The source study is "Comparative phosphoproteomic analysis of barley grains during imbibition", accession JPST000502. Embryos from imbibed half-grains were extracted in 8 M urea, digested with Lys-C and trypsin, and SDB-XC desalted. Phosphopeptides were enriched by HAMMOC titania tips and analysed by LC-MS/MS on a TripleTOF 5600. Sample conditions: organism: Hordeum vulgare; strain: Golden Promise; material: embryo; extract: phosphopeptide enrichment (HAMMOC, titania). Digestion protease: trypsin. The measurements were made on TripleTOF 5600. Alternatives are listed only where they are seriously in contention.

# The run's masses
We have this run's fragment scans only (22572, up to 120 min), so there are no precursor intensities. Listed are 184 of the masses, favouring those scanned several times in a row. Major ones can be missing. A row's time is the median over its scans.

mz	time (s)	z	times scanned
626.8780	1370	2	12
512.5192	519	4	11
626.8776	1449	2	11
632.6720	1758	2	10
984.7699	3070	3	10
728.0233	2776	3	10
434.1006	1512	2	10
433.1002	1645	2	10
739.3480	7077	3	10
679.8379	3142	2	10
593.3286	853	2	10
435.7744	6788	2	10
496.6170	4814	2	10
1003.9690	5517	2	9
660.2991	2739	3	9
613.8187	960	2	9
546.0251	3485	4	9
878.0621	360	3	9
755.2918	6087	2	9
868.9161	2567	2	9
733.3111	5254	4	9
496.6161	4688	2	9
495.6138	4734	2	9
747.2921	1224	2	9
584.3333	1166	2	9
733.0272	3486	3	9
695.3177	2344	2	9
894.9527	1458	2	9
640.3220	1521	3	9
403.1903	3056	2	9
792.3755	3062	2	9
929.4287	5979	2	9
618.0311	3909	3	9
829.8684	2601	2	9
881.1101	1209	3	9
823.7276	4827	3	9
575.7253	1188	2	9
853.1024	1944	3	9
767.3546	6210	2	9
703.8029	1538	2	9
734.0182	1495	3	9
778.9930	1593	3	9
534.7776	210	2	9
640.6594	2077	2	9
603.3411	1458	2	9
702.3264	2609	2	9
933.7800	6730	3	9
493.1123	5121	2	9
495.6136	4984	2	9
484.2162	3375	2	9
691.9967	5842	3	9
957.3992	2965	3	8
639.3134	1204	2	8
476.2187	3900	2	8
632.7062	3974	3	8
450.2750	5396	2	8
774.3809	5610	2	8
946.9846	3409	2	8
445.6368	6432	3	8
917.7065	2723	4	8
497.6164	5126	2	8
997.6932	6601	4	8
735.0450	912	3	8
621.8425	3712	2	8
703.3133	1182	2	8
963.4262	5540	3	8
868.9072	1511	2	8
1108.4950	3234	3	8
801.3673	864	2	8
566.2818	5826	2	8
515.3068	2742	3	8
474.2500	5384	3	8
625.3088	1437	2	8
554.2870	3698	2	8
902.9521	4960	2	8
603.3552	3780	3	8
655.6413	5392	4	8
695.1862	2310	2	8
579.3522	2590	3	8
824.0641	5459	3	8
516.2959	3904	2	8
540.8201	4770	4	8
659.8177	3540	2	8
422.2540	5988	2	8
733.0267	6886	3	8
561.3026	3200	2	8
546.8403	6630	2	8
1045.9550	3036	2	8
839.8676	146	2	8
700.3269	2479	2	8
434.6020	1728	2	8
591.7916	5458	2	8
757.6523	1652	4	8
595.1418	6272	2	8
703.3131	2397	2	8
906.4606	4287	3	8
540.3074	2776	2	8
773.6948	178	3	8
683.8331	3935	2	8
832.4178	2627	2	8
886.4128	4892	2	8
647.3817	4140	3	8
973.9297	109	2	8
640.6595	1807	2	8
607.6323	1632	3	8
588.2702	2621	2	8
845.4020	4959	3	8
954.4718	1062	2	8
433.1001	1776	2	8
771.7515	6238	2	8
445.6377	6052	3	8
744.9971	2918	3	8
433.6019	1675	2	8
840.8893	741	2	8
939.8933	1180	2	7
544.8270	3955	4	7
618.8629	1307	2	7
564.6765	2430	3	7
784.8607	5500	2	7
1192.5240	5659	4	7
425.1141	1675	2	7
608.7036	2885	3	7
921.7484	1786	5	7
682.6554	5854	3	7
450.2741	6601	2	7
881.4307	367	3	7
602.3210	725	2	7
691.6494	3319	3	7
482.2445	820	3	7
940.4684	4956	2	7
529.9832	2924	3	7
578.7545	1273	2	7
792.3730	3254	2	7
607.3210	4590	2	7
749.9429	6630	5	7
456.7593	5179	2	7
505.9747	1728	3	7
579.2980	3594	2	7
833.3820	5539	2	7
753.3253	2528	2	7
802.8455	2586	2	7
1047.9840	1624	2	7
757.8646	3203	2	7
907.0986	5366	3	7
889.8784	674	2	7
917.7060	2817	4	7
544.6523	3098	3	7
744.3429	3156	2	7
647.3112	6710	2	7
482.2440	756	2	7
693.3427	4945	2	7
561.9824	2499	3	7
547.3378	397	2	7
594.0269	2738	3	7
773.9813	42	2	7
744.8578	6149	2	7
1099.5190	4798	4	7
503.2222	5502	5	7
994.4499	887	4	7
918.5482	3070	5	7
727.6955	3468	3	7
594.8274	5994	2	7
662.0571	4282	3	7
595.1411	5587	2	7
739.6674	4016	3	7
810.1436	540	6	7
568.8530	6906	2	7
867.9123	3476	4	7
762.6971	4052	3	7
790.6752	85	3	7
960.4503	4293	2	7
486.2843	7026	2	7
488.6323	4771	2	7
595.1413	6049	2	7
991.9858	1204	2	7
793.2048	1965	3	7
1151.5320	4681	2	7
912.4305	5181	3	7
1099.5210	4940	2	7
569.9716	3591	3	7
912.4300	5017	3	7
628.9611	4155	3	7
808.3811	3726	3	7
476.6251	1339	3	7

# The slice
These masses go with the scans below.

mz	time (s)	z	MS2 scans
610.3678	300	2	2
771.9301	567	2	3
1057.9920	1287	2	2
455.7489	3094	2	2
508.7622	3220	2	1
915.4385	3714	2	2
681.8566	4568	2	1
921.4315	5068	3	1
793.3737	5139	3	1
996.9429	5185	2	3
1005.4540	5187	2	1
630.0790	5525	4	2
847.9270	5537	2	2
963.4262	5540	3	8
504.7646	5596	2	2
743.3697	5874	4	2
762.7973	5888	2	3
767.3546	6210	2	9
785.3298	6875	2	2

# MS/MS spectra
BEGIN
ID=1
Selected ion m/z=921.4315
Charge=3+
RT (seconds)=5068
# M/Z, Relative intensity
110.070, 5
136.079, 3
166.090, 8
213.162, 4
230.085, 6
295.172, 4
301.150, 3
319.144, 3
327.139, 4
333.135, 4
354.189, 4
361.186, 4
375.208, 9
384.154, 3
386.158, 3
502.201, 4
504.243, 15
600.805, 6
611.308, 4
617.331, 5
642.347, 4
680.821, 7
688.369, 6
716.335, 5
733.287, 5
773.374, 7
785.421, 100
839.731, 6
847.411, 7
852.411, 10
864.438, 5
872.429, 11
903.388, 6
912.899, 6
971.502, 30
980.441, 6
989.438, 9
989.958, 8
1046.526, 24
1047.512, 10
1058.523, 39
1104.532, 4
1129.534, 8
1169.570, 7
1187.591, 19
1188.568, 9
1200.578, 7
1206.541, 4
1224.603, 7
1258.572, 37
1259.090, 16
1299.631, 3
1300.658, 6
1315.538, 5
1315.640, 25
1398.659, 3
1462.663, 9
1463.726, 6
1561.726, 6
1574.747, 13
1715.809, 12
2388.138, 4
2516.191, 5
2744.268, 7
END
Peak identities:
- y3 +EAR, 375.208
- y4 +E, 504.243
- y5 +L, 617.331
- y6 +A, 688.369
- y7 +P, 785.421
- y8 +W, 971.502
- y9 +S, 1058.523
- y10 +E, 1187.591
- y12 +GA, 1315.640
- y13 +M[+15.9949], 1462.663
- y14 +V, 1561.726
- y16++ +AA, 852.411
- b8, 872.429
- b11 +GEA, 1129.534
- b12 +A, 1200.578
- b13 +V, 1299.631
- b16 +M[+15.9949]GA, 1574.747
- b24, 2516.191
- b24++, 1258.572
- y10-H2O, 1169.570
- b19-NH3++, 980.441
- internal-PALEEA, 611.308
Ranked matches:
- KTT[+79.9663]PPPVAGEAAVM[+15.9949]GAESWPALEEAR via the M+1 peak (confidence 0.70)
- KT[+79.9663]TPPPVAGEAAVM[+15.9949]GAESWPALEEAR via the M+1 peak (confidence 0.25)

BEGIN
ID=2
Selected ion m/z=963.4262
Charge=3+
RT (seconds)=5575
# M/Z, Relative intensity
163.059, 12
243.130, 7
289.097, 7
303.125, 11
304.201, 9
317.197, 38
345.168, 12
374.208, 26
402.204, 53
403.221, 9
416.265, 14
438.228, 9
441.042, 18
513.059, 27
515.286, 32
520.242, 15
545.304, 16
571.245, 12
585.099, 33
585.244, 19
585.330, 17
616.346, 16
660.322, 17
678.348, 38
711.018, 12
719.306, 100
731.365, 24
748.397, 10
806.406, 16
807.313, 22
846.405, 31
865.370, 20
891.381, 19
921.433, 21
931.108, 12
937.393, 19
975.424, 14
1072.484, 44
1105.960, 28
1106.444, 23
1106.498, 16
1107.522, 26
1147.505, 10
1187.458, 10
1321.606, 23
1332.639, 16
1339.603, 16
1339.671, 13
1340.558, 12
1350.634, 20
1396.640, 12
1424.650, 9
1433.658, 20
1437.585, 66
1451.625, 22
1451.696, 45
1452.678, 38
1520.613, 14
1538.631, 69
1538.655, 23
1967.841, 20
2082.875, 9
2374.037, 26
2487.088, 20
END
Peak identities:
- y3 +AAR, 317.197
- y4 +V, 416.265
- y5 +E, 545.304
- y6 +A, 616.346
- y7 +D, 731.365
- y8 +D, 846.405
- y9 +E, 975.424
- y10 +P, 1072.484
- y12 +TS[+79.9663], 1340.558
- y13 +P, 1437.585
- y13++, 719.306
- y14 +T, 1538.631
- y17++ +GSV, 891.381
- y18 +W, 1967.841
- y19 +D, 2082.875
- y21++ +GA, 1105.960
- y23 +LY, 2487.088
- b3 +STN, 303.125
- b4 +V, 402.204
- b5 +L, 515.286
- b6 +Y, 678.348
- b8 +GA, 806.406
- b9 +D, 921.433
- b10 +W, 1107.522
- b13 +GSV, 1350.634
- b14 +T, 1451.696
- y13-H3PO4, 1339.603
- y14-H2O, 1520.613
- b6-H2O, 660.322
- b11-NH3, 1147.505
- b13-H2O, 1332.639
- b14-H2O, 1433.658
Ranked matches:
- STNVLYGADWGSVTPTS[+79.9663]PEDDAEVAAR (confidence 0.95)
- STNVLYGADWGSVTPT[+79.9663]SPEDDAEVAAR (confidence 0.05)

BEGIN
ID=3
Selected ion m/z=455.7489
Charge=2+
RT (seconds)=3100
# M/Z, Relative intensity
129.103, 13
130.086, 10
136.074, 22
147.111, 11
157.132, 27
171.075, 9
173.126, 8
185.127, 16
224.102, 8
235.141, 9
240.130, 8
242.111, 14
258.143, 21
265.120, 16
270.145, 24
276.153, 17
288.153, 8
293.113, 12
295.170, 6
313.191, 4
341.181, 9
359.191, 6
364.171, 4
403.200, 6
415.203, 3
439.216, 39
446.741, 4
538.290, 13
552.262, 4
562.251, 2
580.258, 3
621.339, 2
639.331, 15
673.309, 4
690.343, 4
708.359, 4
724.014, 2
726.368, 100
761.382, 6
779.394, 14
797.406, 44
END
Peak identities:
- y1 +K, 147.111
- y2 +E, 276.153
- y3 +Y, 439.216
- y4 +V, 538.290
- y5 +T, 639.331
- y6 +S, 726.368
- y7 +A, 797.406
- b2 +LA, 185.127
- y1-H2O, 129.103
- y1-NH3, 130.086
- y2-H2O, 258.143
- y6-H2O, 708.359
- y7-H2O, 779.394
- a2, 157.132
- precursor-H2O++, 446.741
- internal-STV-H2O, 270.145
- internal-STV, 288.153
- internal-YE, 293.113
- internal-ASTV, 359.191
- immonium Y, 136.074
Ranked matches:
- LASTVYEK (confidence 0.99)

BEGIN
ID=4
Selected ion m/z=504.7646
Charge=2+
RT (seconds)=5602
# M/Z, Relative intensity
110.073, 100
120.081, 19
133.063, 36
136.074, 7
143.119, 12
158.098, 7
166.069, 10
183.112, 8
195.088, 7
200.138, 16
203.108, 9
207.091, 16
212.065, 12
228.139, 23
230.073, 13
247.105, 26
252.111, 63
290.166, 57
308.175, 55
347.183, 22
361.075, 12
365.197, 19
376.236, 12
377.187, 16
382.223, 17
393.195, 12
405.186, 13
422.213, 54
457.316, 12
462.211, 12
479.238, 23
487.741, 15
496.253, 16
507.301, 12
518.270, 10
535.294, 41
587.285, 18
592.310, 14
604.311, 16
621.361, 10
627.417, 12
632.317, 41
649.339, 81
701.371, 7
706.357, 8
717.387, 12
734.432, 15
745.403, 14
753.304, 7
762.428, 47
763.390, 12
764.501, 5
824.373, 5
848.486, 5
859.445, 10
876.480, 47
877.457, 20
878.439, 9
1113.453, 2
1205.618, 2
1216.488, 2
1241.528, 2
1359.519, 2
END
Peak identities:
- y1 +N, 133.063
- y2 +N, 247.105
- y6, 701.371
- b3 +GIH, 308.175
- b4 +N, 422.213
- b5 +L, 535.294
- b6 +N, 649.339
- b7 +L, 762.428
- b8 +N, 876.480
- y2-NH3, 230.073
- b3-H2O, 290.166
- b4-NH3, 405.186
- b5-NH3, 518.270
- b6-NH3, 632.317
- b7-NH3, 745.403
- b8-NH3, 859.445
- a2, 143.119
- a7, 734.432
- precursor-NH3++, 496.253
- internal-HN, 252.111
- internal-IHN, 365.197
- internal-HNLN, 479.238
- immonium H, 110.073
Ranked matches:
- GIHNLNLNN (confidence 0.99)

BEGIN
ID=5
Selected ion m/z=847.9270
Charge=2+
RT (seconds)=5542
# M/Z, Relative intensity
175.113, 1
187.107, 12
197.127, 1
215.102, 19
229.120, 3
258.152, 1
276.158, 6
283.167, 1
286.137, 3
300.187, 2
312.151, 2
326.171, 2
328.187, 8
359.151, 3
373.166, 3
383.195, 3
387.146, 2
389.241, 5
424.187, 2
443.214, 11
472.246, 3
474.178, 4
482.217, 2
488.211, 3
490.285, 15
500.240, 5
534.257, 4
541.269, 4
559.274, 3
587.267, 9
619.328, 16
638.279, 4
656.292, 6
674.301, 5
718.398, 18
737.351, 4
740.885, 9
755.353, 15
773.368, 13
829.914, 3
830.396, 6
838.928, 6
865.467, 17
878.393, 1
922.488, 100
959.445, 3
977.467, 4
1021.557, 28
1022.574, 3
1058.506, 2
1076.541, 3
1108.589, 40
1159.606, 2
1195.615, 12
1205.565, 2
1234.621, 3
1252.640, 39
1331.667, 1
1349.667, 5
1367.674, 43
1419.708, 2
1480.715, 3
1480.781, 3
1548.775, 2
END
Peak identities:
- y2 +EK, 276.158
- y3 +I, 389.241
- y4 +T, 490.285
- y5 +E, 619.328
- y6 +V, 718.398
- y7 +F, 865.467
- y8 +G, 922.488
- y9 +V, 1021.557
- y10 +S, 1108.589
- y11 +S, 1195.615
- y12 +G, 1252.640
- y13 +D, 1367.674
- y14 +L, 1480.781
- y14++, 740.885
- b2 +DV, 215.102
- b3 +L, 328.187
- b4 +D, 443.214
- b5 +G, 500.240
- b6 +S, 587.267
- b7 +S, 674.301
- b8 +V, 773.368
- b9 +G, 830.396
- b10 +F, 977.467
- b11 +V, 1076.541
- b12 +E, 1205.565
- b14 +TI, 1419.708
- y12-H2O, 1234.621
- y13-H2O, 1349.667
- b5-H2O, 482.217
- b7-H2O, 656.292
- b8-H2O, 755.353
- b10-H2O, 959.445
- b11-H2O, 1058.506
- a2, 187.107
- a3, 300.187
- a6, 559.274
- precursor-H2O++, 838.928
- internal-LD, 229.120
Ranked matches:
- DVLDGSSVGFVETIEK (confidence 0.99)

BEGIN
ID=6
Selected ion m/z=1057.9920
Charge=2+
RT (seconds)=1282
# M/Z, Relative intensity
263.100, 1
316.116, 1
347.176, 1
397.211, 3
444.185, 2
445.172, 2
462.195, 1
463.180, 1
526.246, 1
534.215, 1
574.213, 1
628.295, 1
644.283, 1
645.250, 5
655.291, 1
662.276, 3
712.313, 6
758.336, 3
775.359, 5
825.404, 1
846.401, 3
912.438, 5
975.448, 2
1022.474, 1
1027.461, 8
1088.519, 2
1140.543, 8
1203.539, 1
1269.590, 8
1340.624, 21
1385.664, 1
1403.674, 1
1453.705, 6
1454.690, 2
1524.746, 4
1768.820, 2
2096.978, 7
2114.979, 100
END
Peak identities:
- y3 +SYK, 397.211
- y4 +E, 526.246
- y5 +E, 655.291
- y6 +G, 712.313
- y7 +L, 825.404
- y8 +S, 912.438
- y9 +D, 1027.461
- y10 +L, 1140.543
- y11 +E, 1269.590
- y12 +A, 1340.624
- y13 +I, 1453.705
- y14 +A, 1524.746
- y16 +DE, 1768.820
- b3 +QAF, 347.176
- b4 +D, 462.195
- b6 +EA, 662.276
- b7 +I, 775.359
- b8 +A, 846.401
- b9 +E, 975.448
- b10 +L, 1088.519
- b11 +D, 1203.539
- b13 +SL, 1403.674
- b4-H2O, 444.185
- b4-NH3, 445.172
- b5-NH3, 574.213
- b6-NH3, 645.250
- b7-NH3, 758.336
- b13-H2O, 1385.664
- precursor, 2114.979
- internal-DEA, 316.116
- internal-AFDE, 463.180
Ranked matches:
- QAFDEAIAELDSLGEESYK (confidence 0.99)

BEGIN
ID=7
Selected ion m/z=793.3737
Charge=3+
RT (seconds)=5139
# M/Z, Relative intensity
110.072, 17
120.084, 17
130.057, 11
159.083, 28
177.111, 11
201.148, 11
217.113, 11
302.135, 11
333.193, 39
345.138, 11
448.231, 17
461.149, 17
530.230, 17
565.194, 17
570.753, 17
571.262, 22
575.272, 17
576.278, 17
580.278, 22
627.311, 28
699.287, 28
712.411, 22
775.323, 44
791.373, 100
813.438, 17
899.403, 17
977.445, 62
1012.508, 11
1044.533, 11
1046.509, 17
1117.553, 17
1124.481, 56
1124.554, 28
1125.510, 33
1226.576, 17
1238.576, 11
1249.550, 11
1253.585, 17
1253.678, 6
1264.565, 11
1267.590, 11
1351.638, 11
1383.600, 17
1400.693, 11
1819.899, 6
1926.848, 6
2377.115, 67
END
Peak identities:
- y2 +WK, 333.193
- y5 +GAD, 576.278
- y8 +GSA, 791.373
- y9 +W, 977.445
- y12 +NIF, 1351.638
- y16++, 899.403
- b6, 580.278
- b11++, 570.753
- b12 +I, 1253.585
- b12++, 627.311
- b4-H2O, 448.231
- immonium H, 110.072
Ranked matches:
- LQHSGGPYGENIFWGSAGADWK via the M+1 peak (confidence 0.90)

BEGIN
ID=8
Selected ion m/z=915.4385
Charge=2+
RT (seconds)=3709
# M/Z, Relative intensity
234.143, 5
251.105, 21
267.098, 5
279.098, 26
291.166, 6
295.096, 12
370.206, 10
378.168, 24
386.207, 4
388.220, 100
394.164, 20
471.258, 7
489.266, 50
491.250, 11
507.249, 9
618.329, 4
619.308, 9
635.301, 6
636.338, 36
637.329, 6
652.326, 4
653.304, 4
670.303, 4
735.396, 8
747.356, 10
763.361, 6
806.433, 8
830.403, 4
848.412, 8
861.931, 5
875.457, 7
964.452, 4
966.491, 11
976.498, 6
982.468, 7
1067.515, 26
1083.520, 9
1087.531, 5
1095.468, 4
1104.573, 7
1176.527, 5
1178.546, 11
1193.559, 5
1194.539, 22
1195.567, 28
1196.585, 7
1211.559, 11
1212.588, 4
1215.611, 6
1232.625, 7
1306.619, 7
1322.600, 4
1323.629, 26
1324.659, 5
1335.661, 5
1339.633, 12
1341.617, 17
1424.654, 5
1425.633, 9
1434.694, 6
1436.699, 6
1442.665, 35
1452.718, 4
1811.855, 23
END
Peak identities: -
Ranked matches: none found

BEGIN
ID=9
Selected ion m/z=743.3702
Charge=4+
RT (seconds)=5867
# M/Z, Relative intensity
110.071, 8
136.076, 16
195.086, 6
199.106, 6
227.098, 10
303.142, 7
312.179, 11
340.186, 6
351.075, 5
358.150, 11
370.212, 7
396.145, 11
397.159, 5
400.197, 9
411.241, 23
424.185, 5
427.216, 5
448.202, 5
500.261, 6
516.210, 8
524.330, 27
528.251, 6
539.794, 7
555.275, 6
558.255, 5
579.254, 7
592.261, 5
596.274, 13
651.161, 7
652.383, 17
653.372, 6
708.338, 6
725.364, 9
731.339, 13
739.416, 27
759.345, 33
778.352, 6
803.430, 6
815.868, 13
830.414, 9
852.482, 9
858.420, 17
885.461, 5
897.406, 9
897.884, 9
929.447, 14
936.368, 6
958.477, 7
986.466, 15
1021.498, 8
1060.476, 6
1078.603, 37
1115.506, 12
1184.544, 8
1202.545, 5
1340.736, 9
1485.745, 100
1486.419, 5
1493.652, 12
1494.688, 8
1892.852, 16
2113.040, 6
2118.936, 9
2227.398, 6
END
Peak identities:
- y2 +HR, 312.179
- y3 +V, 411.241
- y4 +L, 524.330
- y5 +Q, 652.383
- y6 +S, 739.416
- y6++, 370.212
- y9 +PEL, 1078.603
- y9++, 539.794
- y11 +YV, 1340.736
- y14++ +AGH, 803.430
- y18++, 1021.498
- y19 +A, 2113.040
- b4, 596.274
- b5 +Y, 759.345
- b6 +V, 858.420
- b7 +A, 929.447
- b8 +G, 986.466
- b9 +E, 1115.506
- b9++, 558.255
- b10 +S, 1202.545
- b13 +YAG, 1493.652
- b14++ +H, 815.868
- b15++ +Y, 897.406
- b16 +V, 1892.852
- b18 +PE, 2118.936
- b2-NH3, 303.142
- b4-NH3, 579.254
- b10-H2O, 1184.544
- a6, 830.414
- a8, 958.477
- internal-GH, 195.086
- internal-PEL, 340.186
- internal-GHY, 358.150
- internal-HYV, 400.197
- internal-PELS, 427.216
- internal-PELSQ, 555.275
- immonium H, 110.071
- immonium Y, 136.076
Ranked matches:
- YREFYVAGESYAGHYVPELSQLVHR (confidence 0.99)

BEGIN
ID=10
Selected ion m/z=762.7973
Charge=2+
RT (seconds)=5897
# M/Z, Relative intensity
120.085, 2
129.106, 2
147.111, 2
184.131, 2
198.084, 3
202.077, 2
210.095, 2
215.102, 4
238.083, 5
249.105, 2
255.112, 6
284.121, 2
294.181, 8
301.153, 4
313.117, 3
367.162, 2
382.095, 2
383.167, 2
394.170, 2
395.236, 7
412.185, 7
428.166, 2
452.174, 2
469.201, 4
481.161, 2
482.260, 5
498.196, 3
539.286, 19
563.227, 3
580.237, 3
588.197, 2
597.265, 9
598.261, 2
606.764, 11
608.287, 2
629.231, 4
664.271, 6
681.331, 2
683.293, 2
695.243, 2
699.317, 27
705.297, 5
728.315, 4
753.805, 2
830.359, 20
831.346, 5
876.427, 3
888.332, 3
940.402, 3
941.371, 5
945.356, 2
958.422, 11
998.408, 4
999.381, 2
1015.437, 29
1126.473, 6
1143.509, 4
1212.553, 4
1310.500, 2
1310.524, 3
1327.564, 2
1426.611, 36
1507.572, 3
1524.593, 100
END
Peak identities:
- y1 +K, 147.111
- y2 +F, 294.181
- y3 +T, 395.236
- y4 +S, 482.260
- y5 +G, 539.286
- y6 +C[+57.0215], 699.317
- y7 +M, 830.359
- y8 +Q, 958.422
- y9 +G, 1015.437
- y10 +Q, 1143.509
- y11 +S[+79.9663], 1310.500
- b2 +VD, 215.102
- b3 +S[+79.9663], 382.095
- b6 +QGQ, 695.243
- y8-H2O, 940.402
- y8-NH3, 941.371
- y9-NH3, 998.408
- y10-NH3, 1126.473
- y11-H3PO4++, 606.764
- y12-H3PO4, 1327.564
- y12-H3PO4++, 664.271
- b3-H3PO4, 284.121
- b4-H3PO4, 412.185
- b5-H3PO4, 469.201
- b6-H3PO4, 597.265
- b7-H3PO4, 728.315
- b8-H3PO4, 888.332
- b9-H3PO4, 945.356
- precursor-H2O++, 753.805
- precursor, 1524.593
Ranked matches:
- VDS[+79.9663]QGQMC[+57.0215]GSTFK (confidence 0.99)

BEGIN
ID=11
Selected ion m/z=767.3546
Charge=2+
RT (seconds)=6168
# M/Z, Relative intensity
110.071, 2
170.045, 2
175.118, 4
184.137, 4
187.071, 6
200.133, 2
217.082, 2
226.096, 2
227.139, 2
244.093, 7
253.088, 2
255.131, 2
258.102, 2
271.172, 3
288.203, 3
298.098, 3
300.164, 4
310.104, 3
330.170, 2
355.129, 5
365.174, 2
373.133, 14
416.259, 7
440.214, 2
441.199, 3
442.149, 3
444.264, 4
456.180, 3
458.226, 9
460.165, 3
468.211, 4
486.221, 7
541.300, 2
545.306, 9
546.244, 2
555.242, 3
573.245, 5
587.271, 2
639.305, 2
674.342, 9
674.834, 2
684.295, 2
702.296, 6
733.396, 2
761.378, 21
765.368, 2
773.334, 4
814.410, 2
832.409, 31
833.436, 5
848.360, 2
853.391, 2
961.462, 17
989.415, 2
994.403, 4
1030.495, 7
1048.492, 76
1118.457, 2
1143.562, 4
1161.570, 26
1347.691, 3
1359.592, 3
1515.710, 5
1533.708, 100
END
Peak identities:
- y1 +R, 175.118
- y2 +I, 288.203
- y3 +Q, 416.259
- y4 +E, 545.306
- y5 +E, 674.342
- y6 +S, 761.378
- y7 +A, 832.409
- y8 +E, 961.462
- y9 +S, 1048.492
- y10 +I, 1161.570
- b2 +GE, 187.071
- b3 +G, 244.093
- b4 +E, 373.133
- b5 +I, 486.221
- b6 +S, 573.245
- b7 +E, 702.296
- b8 +A, 773.334
- b10 +SE, 989.415
- b11 +E, 1118.457
- b13 +QI, 1359.592
- y2-NH3, 271.172
- y7-H2O, 814.410
- y9-H2O, 1030.495
- y10-H2O, 1143.562
- b4-H2O, 355.129
- b5-H2O, 468.211
- b6-H2O, 555.242
- b7-H2O, 684.295
- a5, 458.226
- precursor, 1533.708
- internal-SE, 217.082
Ranked matches:
- GEGEISEASEEQIR (confidence 0.99)

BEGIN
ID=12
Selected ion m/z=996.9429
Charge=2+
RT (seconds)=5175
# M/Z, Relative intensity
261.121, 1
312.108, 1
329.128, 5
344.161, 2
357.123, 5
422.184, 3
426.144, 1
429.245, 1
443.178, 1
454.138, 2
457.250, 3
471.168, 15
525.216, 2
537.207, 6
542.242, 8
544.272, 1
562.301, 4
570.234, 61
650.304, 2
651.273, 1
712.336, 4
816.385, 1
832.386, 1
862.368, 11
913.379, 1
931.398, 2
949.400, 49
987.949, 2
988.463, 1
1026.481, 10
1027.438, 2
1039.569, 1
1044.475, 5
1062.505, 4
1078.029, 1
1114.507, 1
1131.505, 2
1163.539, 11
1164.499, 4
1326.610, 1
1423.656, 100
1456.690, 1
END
Peak identities:
- y3 +C[+57.0215]SR, 422.184
- y4 +D, 537.207
- y5 +I, 650.304
- y7 +PD, 862.368
- y8 +S, 949.400
- y9 +I, 1062.505
- y10 +T, 1163.539
- y11 +Y, 1326.610
- y12 +P, 1423.656
- y12++, 712.336
- b3 +C[+57.0215]N[-17.0265]V, 357.123
- b4 +N, 471.168
- b5 +V, 570.234
- b8 +PYT, 931.398
- b9 +I, 1044.475
- b10 +S, 1131.505
- b13 +PDI, 1456.690
- b4-NH3, 454.138
- b8-H2O, 913.379
- b9-H2O, 1026.481
- b9-NH3, 1027.438
- b10-NH3, 1114.507
- a3, 329.128
- a5, 542.242
- precursor-H2O++, 987.949
Ranked matches:
- C[+57.0215]N[-17.0265]VNVPYTISPDIDC[+57.0215]SR (confidence 0.60)
- C[+57.0215]NVN[-17.0265]VPYTISPDIDC[+57.0215]SR (confidence 0.10)
- something unlisted (confidence 0.30)

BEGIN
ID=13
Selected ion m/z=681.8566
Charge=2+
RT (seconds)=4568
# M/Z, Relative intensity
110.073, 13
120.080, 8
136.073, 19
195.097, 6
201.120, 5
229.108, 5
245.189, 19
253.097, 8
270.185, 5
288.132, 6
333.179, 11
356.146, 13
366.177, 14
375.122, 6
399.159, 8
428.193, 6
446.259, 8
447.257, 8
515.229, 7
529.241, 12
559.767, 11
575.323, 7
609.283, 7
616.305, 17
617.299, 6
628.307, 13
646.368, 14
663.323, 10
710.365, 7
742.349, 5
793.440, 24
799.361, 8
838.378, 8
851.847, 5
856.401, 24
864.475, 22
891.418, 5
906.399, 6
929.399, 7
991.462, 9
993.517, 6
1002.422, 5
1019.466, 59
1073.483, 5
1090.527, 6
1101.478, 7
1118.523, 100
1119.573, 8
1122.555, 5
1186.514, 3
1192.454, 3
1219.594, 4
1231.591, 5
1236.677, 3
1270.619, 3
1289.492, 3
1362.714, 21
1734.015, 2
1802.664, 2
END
Peak identities:
- y2 +IL, 245.189
- b3 +IHD, 366.177
- b4 +Y, 529.241
- b5 +V, 628.307
- b7 +GN, 799.361
- b8 +G, 856.401
- b9 +Y, 1019.466
- b10 +V, 1118.523
- b10++, 559.767
- b11 +I, 1231.591
- b11++, 616.305
- b8-H2O, 838.378
- b9-NH3, 1002.422
- b10-NH3, 1101.478
- a9, 991.462
- a10, 1090.527
- precursor, 1362.714
- immonium H, 110.073
- immonium Y, 136.073
Ranked matches:
- IHDYVGNGYVIL (confidence 0.98)

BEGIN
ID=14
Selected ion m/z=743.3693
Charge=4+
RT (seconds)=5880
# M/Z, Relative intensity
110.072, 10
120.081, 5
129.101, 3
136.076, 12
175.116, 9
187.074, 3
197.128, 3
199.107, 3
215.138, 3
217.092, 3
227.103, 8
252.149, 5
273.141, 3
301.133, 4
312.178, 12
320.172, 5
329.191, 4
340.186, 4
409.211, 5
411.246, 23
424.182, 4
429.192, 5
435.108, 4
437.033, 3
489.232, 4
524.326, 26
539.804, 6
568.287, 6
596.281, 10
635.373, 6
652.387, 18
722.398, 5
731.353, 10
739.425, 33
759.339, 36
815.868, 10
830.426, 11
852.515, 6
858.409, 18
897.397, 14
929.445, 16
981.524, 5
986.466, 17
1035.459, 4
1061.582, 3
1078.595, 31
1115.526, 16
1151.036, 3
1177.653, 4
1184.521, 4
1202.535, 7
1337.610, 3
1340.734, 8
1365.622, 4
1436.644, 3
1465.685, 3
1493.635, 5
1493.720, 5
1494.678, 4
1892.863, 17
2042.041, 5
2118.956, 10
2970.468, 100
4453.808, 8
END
The same precursor as scan 9 and at about the same time. Shared peaks include that scan's y2, y3, y4, y5, y6, y9, y9++ and y11.
Peak identities:
- y1 +R, 175.116
- y2 +H, 312.178
- y3 +V, 411.246
- y4 +L, 524.326
- y5 +Q, 652.387
- y6 +S, 739.425
- y7 +L, 852.515
- y9 +PE, 1078.595
- y9++, 539.804
- y10 +V, 1177.653
- y11 +Y, 1340.734
- y18, 2042.041
- b2 +YR, 320.172
- b4 +EF, 596.281
- b5 +Y, 759.339
- b6 +V, 858.409
- b7 +A, 929.445
- b8 +G, 986.466
- b9 +E, 1115.526
- b10 +S, 1202.535
- b11 +Y, 1365.622
- b12 +A, 1436.644
- b14++ +GH, 815.868
- b15++ +Y, 897.397
- b16 +V, 1892.863
- b18 +PE, 2118.956
- y5-NH3, 635.373
- y6-NH3, 722.398
- y9-NH3, 1061.582
- b10-H2O, 1184.521
- b20-H2O++, 1151.036
- a4, 568.287
- a5, 731.353
- a11, 1337.610
- internal-VP, 197.128
- internal-PE-CO, 199.107
- internal-PE, 227.103
- internal-PEL, 340.186
- internal-YVPE, 489.232
- immonium H, 110.072
- immonium F, 120.081
- immonium Y, 136.076
Ranked matches:
- YREFYVAGESYAGHYVPELSQLVHR (confidence 0.98)

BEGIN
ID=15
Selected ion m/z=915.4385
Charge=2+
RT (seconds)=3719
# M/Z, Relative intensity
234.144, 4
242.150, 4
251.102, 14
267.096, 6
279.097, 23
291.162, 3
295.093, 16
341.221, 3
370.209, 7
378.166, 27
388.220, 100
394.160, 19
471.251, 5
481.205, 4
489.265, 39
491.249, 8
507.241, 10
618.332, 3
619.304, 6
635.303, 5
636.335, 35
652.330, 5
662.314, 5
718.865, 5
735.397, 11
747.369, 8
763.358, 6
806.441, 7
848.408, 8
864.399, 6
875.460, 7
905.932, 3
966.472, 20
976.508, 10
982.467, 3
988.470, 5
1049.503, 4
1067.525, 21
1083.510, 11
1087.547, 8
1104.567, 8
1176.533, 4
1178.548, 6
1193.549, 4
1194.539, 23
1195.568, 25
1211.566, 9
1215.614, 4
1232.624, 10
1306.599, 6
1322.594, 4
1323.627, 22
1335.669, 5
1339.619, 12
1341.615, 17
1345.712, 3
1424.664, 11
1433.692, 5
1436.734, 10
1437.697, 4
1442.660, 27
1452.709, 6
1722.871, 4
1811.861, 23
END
Peak identities: -
Ranked matches: unassigned

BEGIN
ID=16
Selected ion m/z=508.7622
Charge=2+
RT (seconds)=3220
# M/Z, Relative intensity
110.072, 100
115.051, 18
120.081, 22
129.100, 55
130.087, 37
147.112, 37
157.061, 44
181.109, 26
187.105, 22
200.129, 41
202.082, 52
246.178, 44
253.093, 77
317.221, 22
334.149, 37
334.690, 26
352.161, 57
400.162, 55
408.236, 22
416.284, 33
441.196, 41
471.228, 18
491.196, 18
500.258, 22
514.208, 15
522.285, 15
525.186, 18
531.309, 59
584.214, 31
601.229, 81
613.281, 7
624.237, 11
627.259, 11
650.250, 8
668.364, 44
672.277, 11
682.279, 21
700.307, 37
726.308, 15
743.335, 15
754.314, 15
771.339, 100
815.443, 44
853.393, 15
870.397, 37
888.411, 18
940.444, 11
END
Peak identities:
- y1 +K, 147.112
- y2 +V, 246.178
- y3 +A, 317.221
- y4 +V, 416.284
- y5 +D, 531.309
- y6 +H, 668.364
- y6++, 334.690
- y7 +F, 815.443
- b2 +SN, 202.082
- b5 +FHD, 601.229
- b6 +V, 700.307
- b7 +A, 771.339
- b8 +V, 870.397
- y1-H2O, 129.100
- y1-NH3, 130.087
- b5-NH3, 584.214
- b7-NH3, 754.314
- b8-NH3, 853.393
- precursor-NH3++, 500.258
- internal-HD, 253.093
- internal-HDV, 352.161
- internal-FHD, 400.162
- immonium H, 110.072
- immonium F, 120.081
Ranked matches:
- SNFHDVAVK (confidence 0.99)

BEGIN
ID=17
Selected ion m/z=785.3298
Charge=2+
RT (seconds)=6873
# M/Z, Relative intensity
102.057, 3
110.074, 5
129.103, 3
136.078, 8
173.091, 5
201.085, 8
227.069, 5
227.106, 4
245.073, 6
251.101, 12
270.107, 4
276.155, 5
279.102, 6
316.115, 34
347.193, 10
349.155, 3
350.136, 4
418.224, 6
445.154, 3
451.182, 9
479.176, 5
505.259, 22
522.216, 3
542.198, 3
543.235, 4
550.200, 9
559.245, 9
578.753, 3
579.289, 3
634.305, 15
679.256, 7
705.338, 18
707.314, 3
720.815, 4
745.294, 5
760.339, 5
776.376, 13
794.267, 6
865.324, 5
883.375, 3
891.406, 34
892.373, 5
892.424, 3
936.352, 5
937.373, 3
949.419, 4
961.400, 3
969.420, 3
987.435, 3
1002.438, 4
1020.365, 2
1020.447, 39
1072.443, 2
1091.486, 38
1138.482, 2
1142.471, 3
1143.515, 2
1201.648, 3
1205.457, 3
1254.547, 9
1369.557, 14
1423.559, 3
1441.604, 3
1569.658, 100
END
Peak identities:
- y2 +EK, 276.155
- y3 +A, 347.193
- y4 +A, 418.224
- y5 +S, 505.259
- y6 +E, 634.305
- y7 +A, 705.338
- y8 +A, 776.376
- y9 +D, 891.406
- y10 +E, 1020.447
- y11 +A, 1091.486
- y12 +Y, 1254.547
- y13 +D, 1369.557
- b2 +AE, 201.085
- b3 +D, 316.115
- b4 +Y, 479.176
- b6 +AE, 679.256
- b8 +DA, 865.324
- b9 +A, 936.352
- b14, 1423.559
- y1-H2O, 129.103
- y10-H2O, 1002.438
- b12-H2O, 1205.457
- a2, 173.091
- a4, 451.182
- precursor, 1569.658
- internal-DYA, 350.136
- immonium Y, 136.078
Ranked matches:
- AEDYAEDAAESAAEK (confidence 0.99)

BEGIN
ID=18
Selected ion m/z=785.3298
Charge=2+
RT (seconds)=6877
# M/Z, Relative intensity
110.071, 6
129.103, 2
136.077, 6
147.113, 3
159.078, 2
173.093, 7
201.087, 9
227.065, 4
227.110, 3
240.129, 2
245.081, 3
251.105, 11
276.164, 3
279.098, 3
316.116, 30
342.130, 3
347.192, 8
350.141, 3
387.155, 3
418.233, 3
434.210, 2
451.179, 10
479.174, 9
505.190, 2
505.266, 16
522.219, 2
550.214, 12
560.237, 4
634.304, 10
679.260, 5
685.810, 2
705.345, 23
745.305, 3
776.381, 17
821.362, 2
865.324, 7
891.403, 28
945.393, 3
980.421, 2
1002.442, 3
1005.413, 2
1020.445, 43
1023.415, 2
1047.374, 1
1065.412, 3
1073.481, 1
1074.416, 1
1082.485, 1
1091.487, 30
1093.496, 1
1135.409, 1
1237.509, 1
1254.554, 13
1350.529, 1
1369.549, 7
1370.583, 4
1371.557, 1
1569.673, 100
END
Same precursor as scan 17 and at about the same time. Shared peaks include scan 17's y6, y7, y8, y9, y10, y11, y12 and y13.
Peak identities:
- y1 +K, 147.113
- y3 +AE, 347.192
- y4 +A, 418.233
- y5 +S, 505.266
- y6 +E, 634.304
- y7 +A, 705.345
- y8 +A, 776.381
- y9 +D, 891.403
- y10 +E, 1020.445
- y11 +A, 1091.487
- y12 +Y, 1254.554
- y13 +D, 1369.549
- b2 +AE, 201.087
- b3 +D, 316.116
- b4 +Y, 479.174
- b5 +A, 550.214
- b6 +E, 679.260
- b8 +DA, 865.324
- b10 +AE, 1065.412
- y1-H2O, 129.103
- y10-H2O, 1002.442
- y11-H2O, 1073.481
- y12-NH3, 1237.509
- b10-H2O, 1047.374
- a2, 173.093
- a5, 522.219
- internal-SA, 159.078
- internal-DY-CO, 251.105
- internal-DY, 279.098
- internal-AEDA, 387.155
- immonium Y, 136.077
Ranked matches:
- AEDYAEDAAESAAEK (confidence 0.99)

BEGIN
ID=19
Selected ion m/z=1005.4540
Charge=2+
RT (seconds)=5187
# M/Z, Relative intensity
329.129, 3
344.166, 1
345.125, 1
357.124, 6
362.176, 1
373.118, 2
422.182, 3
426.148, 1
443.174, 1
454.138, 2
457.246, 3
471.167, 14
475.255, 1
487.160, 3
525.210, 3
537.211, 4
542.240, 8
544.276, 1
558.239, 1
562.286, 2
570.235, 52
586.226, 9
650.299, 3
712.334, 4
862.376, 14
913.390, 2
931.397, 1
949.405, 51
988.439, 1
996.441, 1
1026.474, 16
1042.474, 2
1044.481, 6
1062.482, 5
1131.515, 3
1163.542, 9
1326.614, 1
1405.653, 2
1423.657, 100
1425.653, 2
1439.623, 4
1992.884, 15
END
Peak identities:
- y3 +C[+57.0215]SR, 422.182
- y4 +D, 537.211
- y5 +I, 650.299
- y7 +PD, 862.376
- y8 +S, 949.405
- y9 +I, 1062.482
- y10 +T, 1163.542
- y11 +Y, 1326.614
- y12 +P, 1423.657
- y12++, 712.334
- y12-H2O, 1405.653
- b3-NH3, 357.124
- b4-NH3, 471.167
- b5-NH3, 570.235
- b8-NH3, 931.397
- b9-NH3, 1044.481
- b10-NH3, 1131.515
- precursor-H2O++, 996.441
- internal-PYT, 362.176
- internal-PYTI, 475.255
- internal-PYTIS, 562.286
Ranked matches:
- C[+57.0215]NVNVPYTISPDIDC[+57.0215]SR (confidence 0.99)

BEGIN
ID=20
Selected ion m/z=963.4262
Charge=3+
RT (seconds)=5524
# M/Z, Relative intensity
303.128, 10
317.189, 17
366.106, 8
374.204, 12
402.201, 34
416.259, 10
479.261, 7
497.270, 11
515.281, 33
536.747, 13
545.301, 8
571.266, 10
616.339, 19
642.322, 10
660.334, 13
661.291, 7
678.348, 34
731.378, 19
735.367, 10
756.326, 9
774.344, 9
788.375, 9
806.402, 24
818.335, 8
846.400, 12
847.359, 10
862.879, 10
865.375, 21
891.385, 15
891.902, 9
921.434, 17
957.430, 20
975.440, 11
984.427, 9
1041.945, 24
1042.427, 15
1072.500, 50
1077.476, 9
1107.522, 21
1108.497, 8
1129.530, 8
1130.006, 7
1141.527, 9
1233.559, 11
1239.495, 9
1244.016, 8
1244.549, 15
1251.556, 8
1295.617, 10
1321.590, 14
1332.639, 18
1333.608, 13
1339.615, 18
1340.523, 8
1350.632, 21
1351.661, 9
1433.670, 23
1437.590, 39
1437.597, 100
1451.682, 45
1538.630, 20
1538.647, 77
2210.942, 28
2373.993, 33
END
Same precursor as scan 2. Shared peaks include scan 2's y6, y7, y8, y9, y10, y13, y14 and y17++.
Peak identities:
- y3 +AAR, 317.189
- y4 +V, 416.259
- y5 +E, 545.301
- y6 +A, 616.339
- y7 +D, 731.378
- y8 +D, 846.400
- y9 +E, 975.440
- y10 +P, 1072.500
- y10++, 536.747
- y11 +S[+79.9663], 1239.495
- y12 +T, 1340.523
- y13 +P, 1437.590
- y14 +T, 1538.630
- y16++ +SV, 862.879
- y17++ +G, 891.385
- y18++ +W, 984.427
- y19++ +D, 1041.945
- y20++ +A, 1077.476
- y21 +G, 2210.942
- y22 +Y, 2373.993
- y23++ +L, 1244.016
- b3 +STN, 303.128
- b4 +V, 402.201
- b5 +L, 515.281
- b6 +Y, 678.348
- b7 +G, 735.367
- b8 +A, 806.402
- b9 +D, 921.434
- b10 +W, 1107.522
- b12 +GS, 1251.556
- b13 +V, 1350.632
- b14 +T, 1451.682
- y11-H3PO4, 1141.527
- y11-H3PO4++, 571.266
- y13-H3PO4, 1339.615
- b5-H2O, 497.270
- b6-H2O, 660.334
- b12-H2O, 1233.559
- b13-H2O, 1332.639
- b13-NH3, 1333.608
- b14-H2O, 1433.670
- a4, 374.204
- precursor-H2O+++, 957.430
- internal-PTS[+79.9663], 366.106
Ranked matches:
- STNVLYGADWGSVTPTS[+79.9663]PEDDAEVAAR (confidence 0.99)

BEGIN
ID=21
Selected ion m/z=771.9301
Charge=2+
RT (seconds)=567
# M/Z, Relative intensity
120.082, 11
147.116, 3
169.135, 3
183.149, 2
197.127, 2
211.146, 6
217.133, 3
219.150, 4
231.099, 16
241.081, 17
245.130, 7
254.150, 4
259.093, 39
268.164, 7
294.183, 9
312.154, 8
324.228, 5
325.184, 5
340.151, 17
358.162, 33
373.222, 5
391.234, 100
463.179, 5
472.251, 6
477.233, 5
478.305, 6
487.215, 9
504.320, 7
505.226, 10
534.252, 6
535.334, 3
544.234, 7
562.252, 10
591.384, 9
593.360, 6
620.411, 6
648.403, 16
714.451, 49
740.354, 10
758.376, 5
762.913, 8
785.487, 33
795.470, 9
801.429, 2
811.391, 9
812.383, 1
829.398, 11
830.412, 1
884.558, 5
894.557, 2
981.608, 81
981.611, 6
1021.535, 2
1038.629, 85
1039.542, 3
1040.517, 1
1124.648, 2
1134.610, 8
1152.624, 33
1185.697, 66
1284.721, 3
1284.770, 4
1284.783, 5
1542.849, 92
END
Peak identities:
- y2 +FK, 294.183
- y3 +P, 391.234
- y4 +I, 504.320
- y6 +PL, 714.451
- y7 +A, 785.487
- y8 +V, 884.558
- y9 +P, 981.611
- y10 +G, 1038.629
- y11 +F, 1185.697
- y11++, 593.360
- y12 +V, 1284.770
- b2 +EE, 259.093
- b3 +V, 358.162
- b4 +F, 505.226
- b5 +G, 562.252
- b7 +PV, 758.376
- b8 +A, 829.398
- b10 +PL, 1039.542
- b11 +I, 1152.624
- y3-H2O, 373.222
- b2-H2O, 241.081
- b3-H2O, 340.151
- b4-H2O, 487.215
- b5-H2O, 544.234
- b7-H2O, 740.354
- b8-H2O, 811.391
- b10-H2O, 1021.535
- b11-H2O, 1134.610
- a2, 231.099
- a4, 477.233
- a5, 534.252
- precursor-H2O++, 762.913
- precursor, 1542.849
- internal-PV-CO, 169.135
- internal-PL-CO, 183.149
- internal-PV, 197.127
- internal-PL, 211.146
- internal-PF-CO, 217.133
- internal-PF, 245.130
- internal-GPV, 254.150
- internal-PVA, 268.164
- internal-PLI, 324.228
- internal-GPVA, 325.184
- internal-PVAPL, 478.305
- internal-PVAPLI, 591.384
- immonium F, 120.082
Ranked matches:
- EEVFGPVAPLIPFK (confidence 0.99)

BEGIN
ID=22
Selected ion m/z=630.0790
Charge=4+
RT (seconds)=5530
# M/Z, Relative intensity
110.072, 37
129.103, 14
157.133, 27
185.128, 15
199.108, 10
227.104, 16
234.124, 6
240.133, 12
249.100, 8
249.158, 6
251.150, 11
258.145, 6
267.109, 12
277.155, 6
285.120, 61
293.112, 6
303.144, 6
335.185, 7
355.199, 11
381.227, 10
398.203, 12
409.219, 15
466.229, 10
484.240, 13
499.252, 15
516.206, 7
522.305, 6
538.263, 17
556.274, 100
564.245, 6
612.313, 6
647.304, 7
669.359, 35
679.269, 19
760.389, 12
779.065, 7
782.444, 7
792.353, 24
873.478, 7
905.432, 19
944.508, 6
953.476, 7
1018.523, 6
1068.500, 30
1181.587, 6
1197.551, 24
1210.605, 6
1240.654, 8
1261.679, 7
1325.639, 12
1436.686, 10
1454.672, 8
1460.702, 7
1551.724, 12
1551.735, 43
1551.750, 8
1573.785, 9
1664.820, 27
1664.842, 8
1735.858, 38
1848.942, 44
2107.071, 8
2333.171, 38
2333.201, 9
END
Peak identities:
- y2 +HE, 285.120
- y3 +L, 398.203
- y4 +T, 499.252
- y5 +G, 556.274
- y6 +L, 669.359
- y6++, 335.185
- y7 +I, 782.444
- y12, 1460.702
- y13 +L, 1573.785
- y17, 2107.071
- y19 +PE, 2333.171
- b2 +LA, 185.128
- b8, 944.508
- b14, 1735.858
- b15 +I, 1848.942
- y2-H2O, 267.109
- y5-H2O, 538.263
- a2, 157.133
- internal-PE-CO, 199.108
- internal-PE, 227.104
- internal-EK-H2O, 240.133
- internal-YL-CO, 249.158
- internal-LH, 251.150
- internal-EK, 258.145
- internal-YL, 277.155
- internal-EY, 293.112
- internal-PEK, 355.199
- internal-GTLH, 409.219
- internal-PEKE, 484.240
- internal-REDD, 516.206
- internal-YRED, 564.245
- internal-PEKEY, 647.304
- internal-PEKEYL, 760.389
- immonium H, 110.072
Ranked matches:
- LAPEKEYLLYREDDILGTLHE (confidence 0.99)

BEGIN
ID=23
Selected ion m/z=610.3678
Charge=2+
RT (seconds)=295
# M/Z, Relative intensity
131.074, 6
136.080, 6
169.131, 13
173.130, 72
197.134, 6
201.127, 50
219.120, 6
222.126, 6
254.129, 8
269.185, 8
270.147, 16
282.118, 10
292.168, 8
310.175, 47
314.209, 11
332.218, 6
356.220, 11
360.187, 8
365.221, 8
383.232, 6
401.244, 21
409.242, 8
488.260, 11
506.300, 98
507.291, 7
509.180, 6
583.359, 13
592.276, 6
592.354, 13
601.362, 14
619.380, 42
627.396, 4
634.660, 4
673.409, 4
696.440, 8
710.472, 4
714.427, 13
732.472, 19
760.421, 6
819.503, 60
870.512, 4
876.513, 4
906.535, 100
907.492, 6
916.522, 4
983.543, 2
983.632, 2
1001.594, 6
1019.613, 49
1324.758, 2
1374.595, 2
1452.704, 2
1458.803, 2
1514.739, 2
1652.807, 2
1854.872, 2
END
Peak identities:
- y2 +YK, 310.175
- y3 +V, 409.242
- y4 +P, 506.300
- y5 +L, 619.380
- y6 +I, 732.472
- y7 +S, 819.503
- y8 +S, 906.535
- y9 +L, 1019.613
- b2 +SL, 201.127
- b3 +L, 314.209
- b4 +S, 401.244
- b6 +SI, 601.362
- b7 +L, 714.427
- y2-H2O, 292.168
- y9-H2O, 1001.594
- b4-H2O, 383.232
- b7-H2O, 696.440
- a2, 173.130
Ranked matches:
- SLLSSILPVYK (confidence 0.99)

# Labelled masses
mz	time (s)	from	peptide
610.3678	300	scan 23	SLLSSILPVYK
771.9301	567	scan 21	EEVFGPVAPLIPFK
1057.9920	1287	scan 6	QAFDEAIAELDSLGEESYK
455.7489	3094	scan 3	LASTVYEK
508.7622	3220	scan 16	SNFHDVAVK
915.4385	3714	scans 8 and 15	unlabelled
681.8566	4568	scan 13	IHDYVGNGYVIL
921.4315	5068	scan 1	KTT[+79.9663]PPPVAGEAAVM[+15.9949]GAESWPALEEAR via the M+1 peak (site uncertain)
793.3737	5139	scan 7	LQHSGGPYGENIFWGSAGADWK via the M+1 peak
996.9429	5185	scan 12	C[+57.0215]N[-17.0265]VNVPYTISPDIDC[+57.0215]SR (uncertain)
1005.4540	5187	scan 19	C[+57.0215]NVNVPYTISPDIDC[+57.0215]SR
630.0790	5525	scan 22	LAPEKEYLLYREDDILGTLHE
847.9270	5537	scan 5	DVLDGSSVGFVETIEK
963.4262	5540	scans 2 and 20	STNVLYGADWGSVTPTS[+79.9663]PEDDAEVAAR
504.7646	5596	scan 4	GIHNLNLNN
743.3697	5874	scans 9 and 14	YREFYVAGESYAGHYVPELSQLVHR
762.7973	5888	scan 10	VDS[+79.9663]QGQMC[+57.0215]GSTFK
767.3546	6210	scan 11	GEGEISEASEEQIR
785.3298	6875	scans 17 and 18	AEDYAEDAAESAAEK